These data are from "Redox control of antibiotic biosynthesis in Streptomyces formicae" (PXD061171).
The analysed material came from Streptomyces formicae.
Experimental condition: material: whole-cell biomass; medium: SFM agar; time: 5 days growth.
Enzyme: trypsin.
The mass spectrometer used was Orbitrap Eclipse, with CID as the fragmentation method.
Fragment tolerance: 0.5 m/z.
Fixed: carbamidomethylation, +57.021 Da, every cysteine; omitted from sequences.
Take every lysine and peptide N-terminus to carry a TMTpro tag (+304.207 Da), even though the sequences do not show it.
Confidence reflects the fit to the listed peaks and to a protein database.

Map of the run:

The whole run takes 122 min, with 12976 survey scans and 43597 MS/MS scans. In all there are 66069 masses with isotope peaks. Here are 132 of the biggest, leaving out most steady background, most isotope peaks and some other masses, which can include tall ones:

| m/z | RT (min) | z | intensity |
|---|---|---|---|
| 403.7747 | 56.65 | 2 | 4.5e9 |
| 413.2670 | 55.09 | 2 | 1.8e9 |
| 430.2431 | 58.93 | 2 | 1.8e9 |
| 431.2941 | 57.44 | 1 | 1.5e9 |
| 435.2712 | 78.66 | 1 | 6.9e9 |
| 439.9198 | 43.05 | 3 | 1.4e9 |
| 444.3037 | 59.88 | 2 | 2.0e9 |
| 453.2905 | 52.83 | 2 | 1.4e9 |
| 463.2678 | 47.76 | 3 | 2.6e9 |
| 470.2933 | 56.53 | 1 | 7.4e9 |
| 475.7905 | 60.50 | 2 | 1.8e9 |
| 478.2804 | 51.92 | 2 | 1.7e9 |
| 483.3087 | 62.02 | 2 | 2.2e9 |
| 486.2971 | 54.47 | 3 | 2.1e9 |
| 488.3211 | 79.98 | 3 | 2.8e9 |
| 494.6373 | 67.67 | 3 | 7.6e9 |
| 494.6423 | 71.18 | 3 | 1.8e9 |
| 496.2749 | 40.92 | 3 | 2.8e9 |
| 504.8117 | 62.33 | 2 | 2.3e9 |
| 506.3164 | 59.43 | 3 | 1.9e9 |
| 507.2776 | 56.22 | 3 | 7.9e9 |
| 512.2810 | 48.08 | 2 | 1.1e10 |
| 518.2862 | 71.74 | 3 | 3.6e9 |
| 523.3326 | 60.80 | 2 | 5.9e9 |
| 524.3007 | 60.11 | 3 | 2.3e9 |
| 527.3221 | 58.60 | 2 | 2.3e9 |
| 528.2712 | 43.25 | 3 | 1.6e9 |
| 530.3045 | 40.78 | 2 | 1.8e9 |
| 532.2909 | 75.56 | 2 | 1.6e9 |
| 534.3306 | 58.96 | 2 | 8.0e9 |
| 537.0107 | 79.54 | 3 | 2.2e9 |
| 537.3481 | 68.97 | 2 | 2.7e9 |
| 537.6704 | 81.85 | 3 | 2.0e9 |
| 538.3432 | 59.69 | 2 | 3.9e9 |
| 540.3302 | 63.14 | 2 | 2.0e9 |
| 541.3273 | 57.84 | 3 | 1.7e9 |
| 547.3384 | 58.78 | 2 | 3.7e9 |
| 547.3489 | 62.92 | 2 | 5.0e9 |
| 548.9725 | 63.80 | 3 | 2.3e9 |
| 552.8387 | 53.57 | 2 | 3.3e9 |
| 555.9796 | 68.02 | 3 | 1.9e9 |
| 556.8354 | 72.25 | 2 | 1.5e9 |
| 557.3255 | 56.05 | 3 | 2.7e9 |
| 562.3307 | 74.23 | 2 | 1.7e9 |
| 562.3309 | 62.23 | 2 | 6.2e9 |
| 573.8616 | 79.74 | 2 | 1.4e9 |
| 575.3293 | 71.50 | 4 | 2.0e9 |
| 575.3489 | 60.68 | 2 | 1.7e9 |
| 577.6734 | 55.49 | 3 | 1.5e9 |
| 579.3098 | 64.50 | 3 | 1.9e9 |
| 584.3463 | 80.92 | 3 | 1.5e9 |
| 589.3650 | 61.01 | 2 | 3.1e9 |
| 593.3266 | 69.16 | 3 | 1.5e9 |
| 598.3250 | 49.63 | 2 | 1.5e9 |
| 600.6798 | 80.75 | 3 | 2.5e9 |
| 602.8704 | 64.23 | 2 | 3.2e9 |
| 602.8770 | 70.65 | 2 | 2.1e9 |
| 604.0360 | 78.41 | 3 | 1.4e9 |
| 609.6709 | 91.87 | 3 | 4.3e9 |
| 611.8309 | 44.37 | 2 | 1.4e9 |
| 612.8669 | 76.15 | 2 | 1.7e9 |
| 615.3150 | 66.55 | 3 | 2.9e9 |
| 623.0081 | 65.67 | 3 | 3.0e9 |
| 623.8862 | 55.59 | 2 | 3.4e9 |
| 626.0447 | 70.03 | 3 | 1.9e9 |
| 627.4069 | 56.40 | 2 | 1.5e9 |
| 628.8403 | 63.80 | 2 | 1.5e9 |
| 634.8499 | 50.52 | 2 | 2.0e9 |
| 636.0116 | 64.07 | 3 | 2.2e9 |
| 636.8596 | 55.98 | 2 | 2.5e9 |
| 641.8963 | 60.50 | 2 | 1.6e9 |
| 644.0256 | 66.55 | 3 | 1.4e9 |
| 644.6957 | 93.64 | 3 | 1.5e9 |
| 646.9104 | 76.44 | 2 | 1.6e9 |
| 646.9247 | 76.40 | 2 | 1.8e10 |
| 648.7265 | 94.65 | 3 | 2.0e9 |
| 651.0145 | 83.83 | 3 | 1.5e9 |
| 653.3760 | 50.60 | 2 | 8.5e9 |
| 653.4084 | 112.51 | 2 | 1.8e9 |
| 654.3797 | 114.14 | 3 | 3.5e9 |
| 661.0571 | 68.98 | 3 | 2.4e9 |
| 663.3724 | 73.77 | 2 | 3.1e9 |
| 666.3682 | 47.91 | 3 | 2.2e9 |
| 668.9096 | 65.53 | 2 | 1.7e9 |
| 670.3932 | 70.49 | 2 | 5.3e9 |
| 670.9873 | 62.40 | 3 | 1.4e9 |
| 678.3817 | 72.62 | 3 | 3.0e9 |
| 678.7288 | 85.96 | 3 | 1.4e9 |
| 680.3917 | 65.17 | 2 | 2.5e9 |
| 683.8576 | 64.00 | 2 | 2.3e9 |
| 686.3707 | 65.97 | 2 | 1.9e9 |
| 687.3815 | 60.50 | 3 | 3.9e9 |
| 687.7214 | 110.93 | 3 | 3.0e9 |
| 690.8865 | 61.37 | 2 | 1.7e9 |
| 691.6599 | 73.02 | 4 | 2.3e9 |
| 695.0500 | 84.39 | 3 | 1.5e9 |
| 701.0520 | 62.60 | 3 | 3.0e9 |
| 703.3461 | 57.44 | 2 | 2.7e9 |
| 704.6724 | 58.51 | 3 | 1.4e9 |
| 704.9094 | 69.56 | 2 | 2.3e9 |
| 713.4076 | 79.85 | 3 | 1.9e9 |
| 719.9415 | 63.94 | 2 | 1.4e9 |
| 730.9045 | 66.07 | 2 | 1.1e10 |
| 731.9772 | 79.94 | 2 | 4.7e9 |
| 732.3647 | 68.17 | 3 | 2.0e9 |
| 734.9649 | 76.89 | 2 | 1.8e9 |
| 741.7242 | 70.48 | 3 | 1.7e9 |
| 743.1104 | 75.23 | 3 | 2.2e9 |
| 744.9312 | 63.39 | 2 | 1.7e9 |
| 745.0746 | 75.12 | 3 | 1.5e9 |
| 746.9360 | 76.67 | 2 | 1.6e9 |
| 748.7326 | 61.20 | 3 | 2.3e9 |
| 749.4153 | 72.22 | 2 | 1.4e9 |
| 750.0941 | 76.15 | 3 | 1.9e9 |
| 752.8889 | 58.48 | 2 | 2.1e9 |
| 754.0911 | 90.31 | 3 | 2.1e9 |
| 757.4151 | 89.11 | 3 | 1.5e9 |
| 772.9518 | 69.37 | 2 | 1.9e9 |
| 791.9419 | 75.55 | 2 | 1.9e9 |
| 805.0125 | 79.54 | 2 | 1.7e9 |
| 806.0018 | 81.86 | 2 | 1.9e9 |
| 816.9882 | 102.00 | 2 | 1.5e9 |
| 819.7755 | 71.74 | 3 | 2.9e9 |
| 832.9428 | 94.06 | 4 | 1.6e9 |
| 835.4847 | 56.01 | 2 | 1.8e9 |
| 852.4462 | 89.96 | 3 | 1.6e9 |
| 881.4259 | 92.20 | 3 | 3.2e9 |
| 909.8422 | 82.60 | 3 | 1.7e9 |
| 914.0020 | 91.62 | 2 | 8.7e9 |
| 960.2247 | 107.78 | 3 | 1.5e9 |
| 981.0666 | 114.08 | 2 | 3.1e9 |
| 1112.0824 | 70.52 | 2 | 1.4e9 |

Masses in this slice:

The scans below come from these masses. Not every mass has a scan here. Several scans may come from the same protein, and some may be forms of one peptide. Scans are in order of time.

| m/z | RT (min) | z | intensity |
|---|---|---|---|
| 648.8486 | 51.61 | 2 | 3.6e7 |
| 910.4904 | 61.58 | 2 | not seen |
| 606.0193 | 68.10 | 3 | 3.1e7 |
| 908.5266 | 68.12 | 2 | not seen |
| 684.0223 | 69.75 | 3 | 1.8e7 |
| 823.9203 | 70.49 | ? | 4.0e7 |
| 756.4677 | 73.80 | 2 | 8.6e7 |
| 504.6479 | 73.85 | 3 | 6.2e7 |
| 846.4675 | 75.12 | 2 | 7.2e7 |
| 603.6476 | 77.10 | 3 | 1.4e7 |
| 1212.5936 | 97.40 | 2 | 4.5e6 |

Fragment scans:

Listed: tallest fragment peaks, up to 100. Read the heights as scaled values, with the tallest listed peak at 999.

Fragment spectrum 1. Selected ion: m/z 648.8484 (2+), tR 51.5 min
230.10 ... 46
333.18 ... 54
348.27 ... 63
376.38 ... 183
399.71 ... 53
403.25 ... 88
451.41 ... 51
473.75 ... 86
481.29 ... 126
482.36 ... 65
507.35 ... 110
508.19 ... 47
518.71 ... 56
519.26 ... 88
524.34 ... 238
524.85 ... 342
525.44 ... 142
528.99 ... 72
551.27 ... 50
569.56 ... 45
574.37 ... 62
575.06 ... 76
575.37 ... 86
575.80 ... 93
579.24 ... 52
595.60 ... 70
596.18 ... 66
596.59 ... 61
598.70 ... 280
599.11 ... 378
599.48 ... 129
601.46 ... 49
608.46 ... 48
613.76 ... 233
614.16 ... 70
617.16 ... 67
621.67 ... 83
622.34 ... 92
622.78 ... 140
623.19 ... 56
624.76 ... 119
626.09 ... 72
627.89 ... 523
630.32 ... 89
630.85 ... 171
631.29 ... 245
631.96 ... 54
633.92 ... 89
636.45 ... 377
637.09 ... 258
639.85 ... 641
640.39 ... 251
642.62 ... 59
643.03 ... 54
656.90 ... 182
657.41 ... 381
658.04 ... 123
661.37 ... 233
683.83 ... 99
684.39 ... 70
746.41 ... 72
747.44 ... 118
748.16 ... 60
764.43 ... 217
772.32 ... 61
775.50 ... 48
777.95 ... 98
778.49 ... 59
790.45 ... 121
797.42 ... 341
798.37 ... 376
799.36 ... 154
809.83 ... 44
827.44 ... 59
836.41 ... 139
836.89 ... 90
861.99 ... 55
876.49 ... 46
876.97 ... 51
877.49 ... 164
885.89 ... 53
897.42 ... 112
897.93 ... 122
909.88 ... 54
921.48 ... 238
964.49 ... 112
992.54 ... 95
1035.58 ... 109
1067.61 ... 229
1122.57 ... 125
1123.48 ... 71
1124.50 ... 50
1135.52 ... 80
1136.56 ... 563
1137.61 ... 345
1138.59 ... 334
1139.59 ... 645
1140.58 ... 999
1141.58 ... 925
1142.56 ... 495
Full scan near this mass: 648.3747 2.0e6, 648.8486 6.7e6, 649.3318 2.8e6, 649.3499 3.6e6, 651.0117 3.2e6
Best hit: AMEQLSASR - 99%
Protein: Putative Zinc-containing dehydrogenase (KY5_6962, A0A291QJI8)
Peaks accounted for: y3 = 333.18 | y6 = 661.37 | y7 = 790.45 | y8 = 921.48 | b1 = 376.38 | b2 = 507.35 | b3 = 636.45 | b4 = 764.43 | b5 = 877.49 | b6 = 964.49 | b7 = 1035.58 | b8 = 1122.57 | y4-NH3 = 403.25 | b4-H2O = 746.41 | b4-NH3 = 747.44 | a1 = 348.27 | a3 = 608.46 | parent-H2O²⁺ = 639.85 | b2+i = 508.19 | b8+i = 1123.48

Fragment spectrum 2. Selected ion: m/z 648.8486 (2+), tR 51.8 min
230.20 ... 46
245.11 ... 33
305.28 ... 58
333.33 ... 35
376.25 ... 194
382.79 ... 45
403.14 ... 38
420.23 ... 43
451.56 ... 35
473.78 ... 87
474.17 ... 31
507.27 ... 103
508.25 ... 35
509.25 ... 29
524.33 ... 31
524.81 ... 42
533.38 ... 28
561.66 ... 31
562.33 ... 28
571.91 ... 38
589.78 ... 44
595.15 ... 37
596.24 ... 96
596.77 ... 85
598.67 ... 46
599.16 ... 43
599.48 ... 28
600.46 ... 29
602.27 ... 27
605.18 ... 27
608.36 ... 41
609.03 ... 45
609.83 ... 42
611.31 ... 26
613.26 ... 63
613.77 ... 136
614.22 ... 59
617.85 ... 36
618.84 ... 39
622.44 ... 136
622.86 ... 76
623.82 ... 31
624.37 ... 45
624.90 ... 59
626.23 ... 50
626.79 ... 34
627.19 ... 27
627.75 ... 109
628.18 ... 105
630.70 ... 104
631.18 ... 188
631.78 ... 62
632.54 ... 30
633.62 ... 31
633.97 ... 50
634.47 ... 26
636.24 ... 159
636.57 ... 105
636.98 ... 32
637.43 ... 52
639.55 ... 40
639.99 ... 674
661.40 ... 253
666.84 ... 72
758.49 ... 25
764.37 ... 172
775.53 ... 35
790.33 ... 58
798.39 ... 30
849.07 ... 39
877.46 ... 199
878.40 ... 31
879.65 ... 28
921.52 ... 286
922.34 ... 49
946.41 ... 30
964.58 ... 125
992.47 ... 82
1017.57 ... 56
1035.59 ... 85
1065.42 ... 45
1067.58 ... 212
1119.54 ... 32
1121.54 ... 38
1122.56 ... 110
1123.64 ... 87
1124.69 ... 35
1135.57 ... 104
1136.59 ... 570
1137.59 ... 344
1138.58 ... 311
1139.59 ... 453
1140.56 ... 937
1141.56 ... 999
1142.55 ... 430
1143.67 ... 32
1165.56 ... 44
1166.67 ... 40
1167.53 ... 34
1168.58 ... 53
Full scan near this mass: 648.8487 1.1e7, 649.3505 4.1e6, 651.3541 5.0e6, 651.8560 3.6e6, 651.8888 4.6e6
Same precursor as scan 1 and at about the same time. Shared peaks include that scan's b5, b6, b7, b8, y3, y6, y7 and y8.
Best hit: AMEQLSASR - 99%
Protein: Putative Zinc-containing dehydrogenase (KY5_6962, A0A291QJI8)
Peaks accounted for: y3 = 333.33 | y4 = 420.23 | y5 = 533.38 | y6 = 661.40 | y7 = 790.33 | y8 = 921.52 | b1 = 376.25 | b2 = 507.27 | b3 = 636.24 | b4 = 764.37 | b5 = 877.46 | b6 = 964.58 | b7 = 1035.59 | b8 = 1122.56 | y2-NH3 = 245.11 | b6-H2O = 946.41 | b7-H2O = 1017.57 | a3 = 608.36 | parent-H2O²⁺ = 639.99 | b2+i = 508.25 | b5+i = 878.40 | y8+i = 922.34 | b8+i = 1123.64

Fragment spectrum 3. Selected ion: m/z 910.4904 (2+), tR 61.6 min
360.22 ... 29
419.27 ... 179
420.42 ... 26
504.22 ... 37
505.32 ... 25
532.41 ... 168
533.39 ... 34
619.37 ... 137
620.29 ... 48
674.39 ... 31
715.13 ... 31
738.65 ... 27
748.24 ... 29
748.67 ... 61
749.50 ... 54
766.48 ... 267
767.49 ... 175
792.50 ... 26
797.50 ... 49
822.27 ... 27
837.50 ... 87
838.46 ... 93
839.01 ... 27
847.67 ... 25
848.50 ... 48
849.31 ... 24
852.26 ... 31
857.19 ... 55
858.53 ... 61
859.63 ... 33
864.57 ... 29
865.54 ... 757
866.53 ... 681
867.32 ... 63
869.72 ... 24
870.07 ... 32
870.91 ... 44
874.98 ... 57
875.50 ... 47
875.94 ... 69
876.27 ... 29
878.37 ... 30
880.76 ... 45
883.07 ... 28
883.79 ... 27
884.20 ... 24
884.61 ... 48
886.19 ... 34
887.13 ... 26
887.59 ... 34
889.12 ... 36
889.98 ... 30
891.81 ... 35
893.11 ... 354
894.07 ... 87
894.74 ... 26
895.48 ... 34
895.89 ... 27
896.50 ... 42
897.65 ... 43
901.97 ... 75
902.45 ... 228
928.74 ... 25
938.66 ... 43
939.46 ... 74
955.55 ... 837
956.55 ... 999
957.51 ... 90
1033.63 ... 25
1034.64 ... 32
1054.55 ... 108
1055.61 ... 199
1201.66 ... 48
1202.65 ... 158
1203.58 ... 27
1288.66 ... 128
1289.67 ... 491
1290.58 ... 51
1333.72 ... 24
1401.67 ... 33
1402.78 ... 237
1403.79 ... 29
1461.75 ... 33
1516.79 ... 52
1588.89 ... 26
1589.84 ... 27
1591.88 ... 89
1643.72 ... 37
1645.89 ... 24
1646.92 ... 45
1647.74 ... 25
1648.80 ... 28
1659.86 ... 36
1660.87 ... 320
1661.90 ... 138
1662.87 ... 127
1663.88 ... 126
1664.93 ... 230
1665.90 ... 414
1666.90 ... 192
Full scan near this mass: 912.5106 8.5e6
Best hit: NISFVPANGQQGQR - 99%
Protein: Uncharacterized protein (KY5_6406c, A0A291QIV9)
Peaks accounted for: y3 = 360.22 | y8 = 858.53 | y9 = 955.55 | y10 = 1054.55 | y11 = 1201.66 | y12 = 1288.66 | y13 = 1401.67 | b1 = 419.27 | b2 = 532.41 | b3 = 619.37 | b4 = 766.48 | b5 = 865.54 | b7 = 1033.63 | b13 = 1645.89 | b5-NH3 = 848.50 | a5 = 837.50 | parent-NH3²⁺ = 902.45 | b1+i = 420.42 | b2+i = 533.39 | b3+i = 620.29 | b5-NH3+i = 849.31 | y8+i = 859.63

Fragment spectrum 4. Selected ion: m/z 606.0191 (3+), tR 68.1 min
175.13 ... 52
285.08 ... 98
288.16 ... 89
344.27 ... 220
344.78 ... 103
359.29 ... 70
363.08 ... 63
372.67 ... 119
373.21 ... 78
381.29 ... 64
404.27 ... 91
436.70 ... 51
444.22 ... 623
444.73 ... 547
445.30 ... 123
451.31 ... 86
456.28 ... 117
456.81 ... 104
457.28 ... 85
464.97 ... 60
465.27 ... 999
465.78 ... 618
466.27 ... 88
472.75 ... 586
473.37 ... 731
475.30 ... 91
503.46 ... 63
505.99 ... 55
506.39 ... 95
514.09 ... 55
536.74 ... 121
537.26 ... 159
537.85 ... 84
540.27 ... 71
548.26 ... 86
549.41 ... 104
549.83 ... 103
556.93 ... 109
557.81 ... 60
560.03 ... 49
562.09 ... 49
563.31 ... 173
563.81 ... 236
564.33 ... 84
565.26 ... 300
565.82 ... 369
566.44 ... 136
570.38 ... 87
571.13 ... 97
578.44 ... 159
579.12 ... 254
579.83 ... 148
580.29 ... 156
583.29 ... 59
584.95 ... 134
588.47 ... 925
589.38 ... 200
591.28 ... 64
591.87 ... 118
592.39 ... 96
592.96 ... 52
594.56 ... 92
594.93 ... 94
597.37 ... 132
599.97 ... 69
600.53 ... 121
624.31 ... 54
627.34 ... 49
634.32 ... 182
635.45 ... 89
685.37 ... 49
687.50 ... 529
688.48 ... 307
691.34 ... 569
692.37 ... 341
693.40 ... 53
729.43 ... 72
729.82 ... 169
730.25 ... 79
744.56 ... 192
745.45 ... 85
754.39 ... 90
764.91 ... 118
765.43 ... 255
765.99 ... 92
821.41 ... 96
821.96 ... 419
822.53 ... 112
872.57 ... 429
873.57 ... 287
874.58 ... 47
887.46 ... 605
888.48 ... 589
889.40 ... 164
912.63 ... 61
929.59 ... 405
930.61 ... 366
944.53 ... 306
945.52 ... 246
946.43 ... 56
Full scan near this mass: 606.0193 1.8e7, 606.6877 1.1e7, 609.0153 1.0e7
Best hit: VAIVGQGPVGQM[Oxidation]ALR - 99%
Protein: Putative Zinc-containing dehydrogenase (KY5_6962, A0A291QJI8)
Peaks accounted for: y1 = 175.13 | y2 = 288.16 | y3 = 359.29 | y4 = 506.39 | y5 = 634.32 | y6 = 691.34 | y8 = 887.46 | y8²⁺ = 444.22 | y9 = 944.53 | y9²⁺ = 472.75 | y10²⁺ = 537.26 | y11²⁺ = 565.26 | b1 = 404.27 | b2 = 475.30 | b3 = 588.47 | b4 = 687.50 | b5 = 744.56 | b6 = 872.57 | b7 = 929.59 | b7²⁺ = 465.27 | b9²⁺ = 563.31 | b10²⁺ = 591.87 | b12²⁺ = 729.43 | b13²⁺ = 764.91 | b14²⁺ = 821.96 | b3-H2O = 570.38 | b3+i = 589.38 | y5+i = 635.45 | b4+i = 688.48 | b5+i = 745.45 | b6+i = 873.57

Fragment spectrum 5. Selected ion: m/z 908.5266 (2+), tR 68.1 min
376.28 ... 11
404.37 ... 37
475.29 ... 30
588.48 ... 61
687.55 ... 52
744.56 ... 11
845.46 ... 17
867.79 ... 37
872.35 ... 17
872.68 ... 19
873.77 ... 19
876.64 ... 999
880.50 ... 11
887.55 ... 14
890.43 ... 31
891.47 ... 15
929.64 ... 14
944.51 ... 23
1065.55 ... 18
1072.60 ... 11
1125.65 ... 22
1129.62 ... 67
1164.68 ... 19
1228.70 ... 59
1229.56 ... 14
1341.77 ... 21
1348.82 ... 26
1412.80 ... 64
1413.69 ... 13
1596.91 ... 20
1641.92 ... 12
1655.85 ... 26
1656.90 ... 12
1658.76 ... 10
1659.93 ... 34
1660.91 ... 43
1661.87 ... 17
Same neutral mass as scan 4, at another charge and at about the same time. Shared peaks include scan 4's b1, b2, b3, b4, b5, b7 and y9.
Best hit: VAIVGQGPVGQM[Oxidation]ALR - 99%
Protein: Putative Zinc-containing dehydrogenase (KY5_6962, A0A291QJI8)
Peaks accounted for: y9 = 944.51 | y11 = 1129.62 | y12 = 1228.70 | y13 = 1341.77 | y14 = 1412.80 | b1 = 404.37 | b2 = 475.29 | b3 = 588.48 | b4 = 687.55 | b5 = 744.56 | b7 = 929.64 | b9 = 1125.65 | b14 = 1641.92 | a1 = 376.28 | y12+i = 1229.56 | y14+i = 1413.69

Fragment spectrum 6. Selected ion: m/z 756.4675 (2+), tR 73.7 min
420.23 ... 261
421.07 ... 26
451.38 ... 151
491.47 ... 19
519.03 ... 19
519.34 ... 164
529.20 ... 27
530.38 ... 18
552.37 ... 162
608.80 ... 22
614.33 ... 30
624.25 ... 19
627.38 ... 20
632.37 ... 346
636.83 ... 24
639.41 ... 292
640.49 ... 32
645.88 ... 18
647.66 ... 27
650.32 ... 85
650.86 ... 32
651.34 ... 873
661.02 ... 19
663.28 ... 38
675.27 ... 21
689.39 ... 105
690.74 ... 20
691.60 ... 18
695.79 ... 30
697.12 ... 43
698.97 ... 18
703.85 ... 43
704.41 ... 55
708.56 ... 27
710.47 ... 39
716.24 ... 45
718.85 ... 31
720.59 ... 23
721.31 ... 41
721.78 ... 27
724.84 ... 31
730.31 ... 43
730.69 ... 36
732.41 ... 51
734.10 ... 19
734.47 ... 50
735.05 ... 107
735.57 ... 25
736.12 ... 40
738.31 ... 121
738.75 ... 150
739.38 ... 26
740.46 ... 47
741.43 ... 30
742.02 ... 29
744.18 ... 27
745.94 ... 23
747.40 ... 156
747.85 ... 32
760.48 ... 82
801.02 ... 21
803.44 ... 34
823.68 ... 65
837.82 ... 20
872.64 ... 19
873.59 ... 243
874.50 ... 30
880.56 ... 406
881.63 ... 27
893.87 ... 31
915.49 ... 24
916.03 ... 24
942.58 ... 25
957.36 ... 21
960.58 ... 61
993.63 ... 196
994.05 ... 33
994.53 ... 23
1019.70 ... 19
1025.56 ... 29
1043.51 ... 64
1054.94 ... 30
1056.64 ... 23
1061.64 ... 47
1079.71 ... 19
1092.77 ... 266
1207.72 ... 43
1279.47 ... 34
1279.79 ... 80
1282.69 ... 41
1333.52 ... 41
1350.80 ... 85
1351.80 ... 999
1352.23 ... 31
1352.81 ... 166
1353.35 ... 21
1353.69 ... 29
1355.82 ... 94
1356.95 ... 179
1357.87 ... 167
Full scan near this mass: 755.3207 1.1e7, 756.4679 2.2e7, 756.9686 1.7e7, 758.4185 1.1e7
Best hit: DVIGALSTK - 99%
Protein: Uncharacterized protein (KY5_6406c, A0A291QIV9)
Peaks accounted for: y1 = 451.38 | y2 = 552.37 | y3 = 639.41 | y6 = 880.56 | y7 = 993.63 | y8 = 1092.77 | b1 = 420.23 | b2 = 519.34 | b3 = 632.37 | b4 = 689.39 | b5 = 760.48 | b6 = 873.59 | b7 = 960.58 | b8 = 1061.64 | y4-H2O = 734.47 | b3-H2O = 614.33 | b7-H2O = 942.58 | parent-H2O²⁺ = 747.40 | b1+i = 421.07 | y3+i = 640.49 | b6+i = 874.50 | y6+i = 881.63

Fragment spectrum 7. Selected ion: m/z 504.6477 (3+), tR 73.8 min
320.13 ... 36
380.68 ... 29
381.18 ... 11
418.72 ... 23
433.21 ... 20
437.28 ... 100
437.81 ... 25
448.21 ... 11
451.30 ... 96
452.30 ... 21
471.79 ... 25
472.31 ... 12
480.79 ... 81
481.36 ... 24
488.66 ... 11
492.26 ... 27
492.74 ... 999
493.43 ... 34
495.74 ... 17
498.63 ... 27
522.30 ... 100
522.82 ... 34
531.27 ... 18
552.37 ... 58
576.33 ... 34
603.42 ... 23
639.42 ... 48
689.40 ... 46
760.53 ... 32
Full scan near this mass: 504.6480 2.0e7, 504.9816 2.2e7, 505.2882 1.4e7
The same neutral mass as scan 6, in a different charge state and at about the same time. The peaks in common include that scan's b4, b5, y1, y2 and y3.
Best hit: DVIGALSTK - 90%
Protein: Uncharacterized protein (KY5_6406c, A0A291QIV9)
Peaks accounted for: y1 = 451.30 | y2 = 552.37 | y3 = 639.42 | b4 = 689.40 | b5 = 760.53 | b5²⁺ = 380.68 | b6²⁺ = 437.28 | b7²⁺ = 480.79 | b7-H2O²⁺ = 471.79 | b8-H2O²⁺ = 522.30 | y1+i = 452.30

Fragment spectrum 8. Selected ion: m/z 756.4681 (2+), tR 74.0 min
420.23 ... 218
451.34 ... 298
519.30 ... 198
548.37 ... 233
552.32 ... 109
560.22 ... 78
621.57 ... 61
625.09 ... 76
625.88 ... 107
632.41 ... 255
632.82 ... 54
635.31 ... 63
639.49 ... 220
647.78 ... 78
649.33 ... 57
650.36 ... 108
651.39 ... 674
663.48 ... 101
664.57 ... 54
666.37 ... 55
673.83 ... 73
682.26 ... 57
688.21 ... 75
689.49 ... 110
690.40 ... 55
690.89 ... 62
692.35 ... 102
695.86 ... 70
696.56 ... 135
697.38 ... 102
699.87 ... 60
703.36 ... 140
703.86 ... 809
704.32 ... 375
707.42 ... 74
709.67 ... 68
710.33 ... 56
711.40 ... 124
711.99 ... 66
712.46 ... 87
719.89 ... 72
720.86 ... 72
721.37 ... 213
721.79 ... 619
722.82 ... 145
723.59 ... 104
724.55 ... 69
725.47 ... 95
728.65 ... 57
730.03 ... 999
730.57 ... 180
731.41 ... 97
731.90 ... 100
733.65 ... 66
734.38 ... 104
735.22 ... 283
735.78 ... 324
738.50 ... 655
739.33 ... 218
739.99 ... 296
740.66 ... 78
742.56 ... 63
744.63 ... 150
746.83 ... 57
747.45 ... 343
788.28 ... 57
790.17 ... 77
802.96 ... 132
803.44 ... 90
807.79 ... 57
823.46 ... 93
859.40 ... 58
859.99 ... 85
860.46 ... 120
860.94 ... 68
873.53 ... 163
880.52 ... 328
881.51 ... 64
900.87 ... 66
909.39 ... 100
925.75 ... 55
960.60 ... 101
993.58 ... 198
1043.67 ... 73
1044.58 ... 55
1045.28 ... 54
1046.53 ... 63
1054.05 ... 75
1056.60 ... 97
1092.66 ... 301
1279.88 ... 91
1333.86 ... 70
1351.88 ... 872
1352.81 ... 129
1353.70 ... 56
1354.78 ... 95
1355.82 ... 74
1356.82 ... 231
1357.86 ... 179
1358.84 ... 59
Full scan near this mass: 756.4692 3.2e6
The same neutral mass as scan 7, in a different charge state and at about the same time. Recurring here: scan 7's b4, y1, y2 and y3.
Best hit: DVIGALSTK - 98%
Protein: Uncharacterized protein (KY5_6406c, A0A291QIV9)
Peaks accounted for: y1 = 451.34 | y2 = 552.32 | y3 = 639.49 | y5 = 823.46 | y6 = 880.52 | y7 = 993.58 | y8 = 1092.66 | b1 = 420.23 | b2 = 519.30 | b3 = 632.41 | b4 = 689.49 | b6 = 873.53 | b7 = 960.60 | b8-H2O = 1043.67 | parent-H2O²⁺ = 747.45 | b4+i = 690.40 | y6+i = 881.51 | b8-H2O+i = 1044.58

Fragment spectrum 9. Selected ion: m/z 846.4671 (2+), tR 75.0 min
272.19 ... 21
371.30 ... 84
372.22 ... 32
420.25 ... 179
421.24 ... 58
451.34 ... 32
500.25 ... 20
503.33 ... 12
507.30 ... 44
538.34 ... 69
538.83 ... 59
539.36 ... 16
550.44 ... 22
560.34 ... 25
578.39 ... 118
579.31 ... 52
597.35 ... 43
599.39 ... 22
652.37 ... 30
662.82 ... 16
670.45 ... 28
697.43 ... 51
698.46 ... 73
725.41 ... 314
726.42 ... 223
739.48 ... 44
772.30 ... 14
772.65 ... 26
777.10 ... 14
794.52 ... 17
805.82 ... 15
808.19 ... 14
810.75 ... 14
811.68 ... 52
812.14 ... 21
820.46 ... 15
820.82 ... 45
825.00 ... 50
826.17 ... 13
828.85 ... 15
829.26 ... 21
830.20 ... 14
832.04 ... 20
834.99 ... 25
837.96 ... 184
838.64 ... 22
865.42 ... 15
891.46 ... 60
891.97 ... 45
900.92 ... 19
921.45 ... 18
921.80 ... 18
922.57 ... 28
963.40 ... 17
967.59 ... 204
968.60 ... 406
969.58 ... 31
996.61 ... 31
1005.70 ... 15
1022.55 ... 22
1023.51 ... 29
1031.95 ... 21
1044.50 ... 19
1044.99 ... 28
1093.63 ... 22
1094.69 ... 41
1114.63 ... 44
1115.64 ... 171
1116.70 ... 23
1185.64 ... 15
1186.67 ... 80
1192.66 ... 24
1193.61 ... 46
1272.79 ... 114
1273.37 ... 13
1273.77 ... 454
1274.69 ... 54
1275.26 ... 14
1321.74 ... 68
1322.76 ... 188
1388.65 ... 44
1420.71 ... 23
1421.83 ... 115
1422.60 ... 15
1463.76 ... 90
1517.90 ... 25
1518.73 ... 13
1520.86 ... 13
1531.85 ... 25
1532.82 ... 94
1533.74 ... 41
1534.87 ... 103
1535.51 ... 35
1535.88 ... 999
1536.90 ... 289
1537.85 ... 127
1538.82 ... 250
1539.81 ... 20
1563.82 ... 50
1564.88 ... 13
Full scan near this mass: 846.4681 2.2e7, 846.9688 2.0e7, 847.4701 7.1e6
Best hit: DSAFPVTAVEVPR - 99%
Protein: Spore coat protein A (KY5_6301, A0A291QHW4)
Peaks accounted for: y2 = 272.19 | y3 = 371.30 | y5 = 599.39 | y6 = 670.45 | y9 = 967.59 | y10 = 1114.63 | y12 = 1272.79 | b1 = 420.25 | b2 = 507.30 | b3 = 578.39 | b4 = 725.41 | b7 = 1022.55 | b8 = 1093.63 | b9 = 1192.66 | b10 = 1321.74 | b11 = 1420.71 | b12 = 1517.90 | y6-H2O = 652.37 | b3-H2O = 560.34 | a3 = 550.44 | a4 = 697.43 | b1+i = 421.24 | b3+i = 579.31 | b12+i = 1518.73

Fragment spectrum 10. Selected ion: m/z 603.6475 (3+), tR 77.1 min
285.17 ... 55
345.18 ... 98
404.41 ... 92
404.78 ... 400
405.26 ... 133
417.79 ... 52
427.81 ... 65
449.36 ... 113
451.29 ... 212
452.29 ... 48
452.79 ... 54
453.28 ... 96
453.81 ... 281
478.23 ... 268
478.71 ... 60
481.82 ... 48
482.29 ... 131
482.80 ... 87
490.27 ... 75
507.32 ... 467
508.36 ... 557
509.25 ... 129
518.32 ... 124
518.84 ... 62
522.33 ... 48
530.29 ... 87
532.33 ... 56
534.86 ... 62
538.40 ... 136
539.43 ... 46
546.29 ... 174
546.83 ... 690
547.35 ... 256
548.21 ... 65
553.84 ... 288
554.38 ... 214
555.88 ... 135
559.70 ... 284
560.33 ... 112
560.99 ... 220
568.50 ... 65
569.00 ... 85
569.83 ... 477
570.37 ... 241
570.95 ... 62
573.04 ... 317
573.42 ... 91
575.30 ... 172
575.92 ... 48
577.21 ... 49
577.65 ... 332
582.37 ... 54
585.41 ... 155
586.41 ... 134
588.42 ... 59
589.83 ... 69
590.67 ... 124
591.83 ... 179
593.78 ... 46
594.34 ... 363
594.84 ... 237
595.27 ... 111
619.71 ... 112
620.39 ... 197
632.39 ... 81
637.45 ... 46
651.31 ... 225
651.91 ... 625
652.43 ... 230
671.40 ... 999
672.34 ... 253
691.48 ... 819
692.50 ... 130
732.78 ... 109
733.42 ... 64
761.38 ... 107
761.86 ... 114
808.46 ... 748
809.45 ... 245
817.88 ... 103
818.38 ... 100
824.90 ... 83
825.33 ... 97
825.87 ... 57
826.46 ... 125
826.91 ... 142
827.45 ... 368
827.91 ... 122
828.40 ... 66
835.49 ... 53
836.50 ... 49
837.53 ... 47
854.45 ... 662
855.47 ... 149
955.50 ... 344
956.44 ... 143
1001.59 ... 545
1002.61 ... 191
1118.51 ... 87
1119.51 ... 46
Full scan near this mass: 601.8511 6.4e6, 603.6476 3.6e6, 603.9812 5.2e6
Best hit: SDLAYFHYYGLR - 99%
Protein: Putative Zinc-containing dehydrogenase (KY5_6962, A0A291QJI8)
Peaks accounted for: y3 = 345.18 | y4 = 508.36 | y5 = 671.40 | y6 = 808.46 | y6²⁺ = 404.78 | y7 = 955.50 | y7²⁺ = 478.23 | y8 = 1118.51 | b2 = 507.32 | b3 = 620.39 | b4 = 691.48 | b5 = 854.45 | b6 = 1001.59 | b7²⁺ = 569.83 | b8²⁺ = 651.31 | b10²⁺ = 761.38 | b11²⁺ = 817.88 | b7-H2O²⁺ = 560.99 | y4+i = 509.25 | y5+i = 672.34 | b4+i = 692.50 | y6+i = 809.45 | b5+i = 855.47 | y7+i = 956.44 | b6+i = 1002.61 | y8+i = 1119.51

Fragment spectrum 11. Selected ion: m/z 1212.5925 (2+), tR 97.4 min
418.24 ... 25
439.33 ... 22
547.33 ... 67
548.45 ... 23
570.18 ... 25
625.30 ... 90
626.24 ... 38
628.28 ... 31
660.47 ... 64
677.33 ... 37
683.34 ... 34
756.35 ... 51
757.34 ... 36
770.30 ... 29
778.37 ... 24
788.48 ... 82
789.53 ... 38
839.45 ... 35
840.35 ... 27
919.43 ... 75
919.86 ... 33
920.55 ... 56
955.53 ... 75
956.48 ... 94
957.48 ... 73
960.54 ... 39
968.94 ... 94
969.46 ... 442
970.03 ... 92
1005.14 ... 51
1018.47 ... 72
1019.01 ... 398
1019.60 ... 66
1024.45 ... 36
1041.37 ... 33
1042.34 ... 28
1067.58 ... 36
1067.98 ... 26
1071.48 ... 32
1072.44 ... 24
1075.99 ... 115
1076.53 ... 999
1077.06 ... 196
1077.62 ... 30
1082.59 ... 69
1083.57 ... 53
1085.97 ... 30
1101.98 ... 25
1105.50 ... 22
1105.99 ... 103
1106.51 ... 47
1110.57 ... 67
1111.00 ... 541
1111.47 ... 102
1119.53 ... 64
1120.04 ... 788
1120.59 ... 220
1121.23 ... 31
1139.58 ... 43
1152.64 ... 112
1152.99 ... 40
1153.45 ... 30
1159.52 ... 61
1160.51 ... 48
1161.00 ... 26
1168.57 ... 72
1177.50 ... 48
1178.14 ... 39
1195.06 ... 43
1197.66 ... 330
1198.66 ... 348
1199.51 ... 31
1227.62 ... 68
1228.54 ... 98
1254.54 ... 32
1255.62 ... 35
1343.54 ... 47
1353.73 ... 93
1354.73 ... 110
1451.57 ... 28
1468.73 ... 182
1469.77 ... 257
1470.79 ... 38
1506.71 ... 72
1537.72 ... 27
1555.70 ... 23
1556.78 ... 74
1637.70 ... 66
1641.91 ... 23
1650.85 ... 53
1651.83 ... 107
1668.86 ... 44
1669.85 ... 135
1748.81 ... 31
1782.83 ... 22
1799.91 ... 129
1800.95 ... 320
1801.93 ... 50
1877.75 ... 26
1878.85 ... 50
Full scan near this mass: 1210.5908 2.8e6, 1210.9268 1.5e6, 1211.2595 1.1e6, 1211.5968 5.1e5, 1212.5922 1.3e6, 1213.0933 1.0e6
Best hit: LELQMYDGVDSIMHVDSPA - 99%
Protein: Uncharacterized protein (KY5_6406c, A0A291QIV9)
Peaks accounted for: y6 = 625.30 | y7 = 756.35 | y9 = 956.48 | y10 = 1071.48 | y12 = 1227.62 | b1 = 418.24 | b2 = 547.33 | b3 = 660.47 | b4 = 788.48 | b6 = 1082.59 | b7 = 1197.66 | b9 = 1353.73 | b10 = 1468.73 | b11 = 1555.70 | b12 = 1668.86 | b13 = 1799.91 | b14²⁺ = 969.46 | b15²⁺ = 1019.01 | b16²⁺ = 1075.99 | b17²⁺ = 1120.04 | y11-H2O = 1152.64 | b11-H2O = 1537.72 | b12-H2O = 1650.85 | b12-NH3 = 1651.83 | b13-NH3 = 1782.83 | b2+i = 548.45 | y6+i = 626.24 | b4+i = 789.53 | y9+i = 957.48 | y10+i = 1072.44 | b6+i = 1083.57

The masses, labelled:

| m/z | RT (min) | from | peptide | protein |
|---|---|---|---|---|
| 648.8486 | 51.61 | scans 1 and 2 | AMEQLSASR | Putative Zinc-containing dehydrogenase (A0A291QJI8) |
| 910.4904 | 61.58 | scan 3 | NISFVPANGQQGQR | Uncharacterized protein (A0A291QIV9) |
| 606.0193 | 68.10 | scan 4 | VAIVGQGPVGQM[Oxidation]ALR | Putative Zinc-containing dehydrogenase (A0A291QJI8) |
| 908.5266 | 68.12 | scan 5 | VAIVGQGPVGQM[Oxidation]ALR | Putative Zinc-containing dehydrogenase (A0A291QJI8) |
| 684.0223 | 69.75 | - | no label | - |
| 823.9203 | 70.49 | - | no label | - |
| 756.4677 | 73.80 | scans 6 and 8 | DVIGALSTK | Uncharacterized protein (A0A291QIV9) |
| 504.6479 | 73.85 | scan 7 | DVIGALSTK | Uncharacterized protein (A0A291QIV9) |
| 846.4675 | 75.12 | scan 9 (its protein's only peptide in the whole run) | DSAFPVTAVEVPR | Spore coat protein A (A0A291QHW4) (rests on one peptide) |
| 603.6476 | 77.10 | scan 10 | SDLAYFHYYGLR | Putative Zinc-containing dehydrogenase (A0A291QJI8) |
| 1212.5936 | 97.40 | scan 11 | LELQMYDGVDSIMHVDSPA | Uncharacterized protein (A0A291QIV9) |

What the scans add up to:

- Scans 1, 2, 4, 5 and 10: 3 peptides of Putative Zinc-containing dehydrogenase (KY5_6962, A0A291QJI8). These scans cover residues 89-100, 187-201 and 348-356 of its 381 residues.
- Scans 3, 6, 7, 8 and 11: 3 peptides of Uncharacterized protein (KY5_6406c, A0A291QIV9). These scans cover residues 17-25, 77-90 and 178-196 of its 200 residues.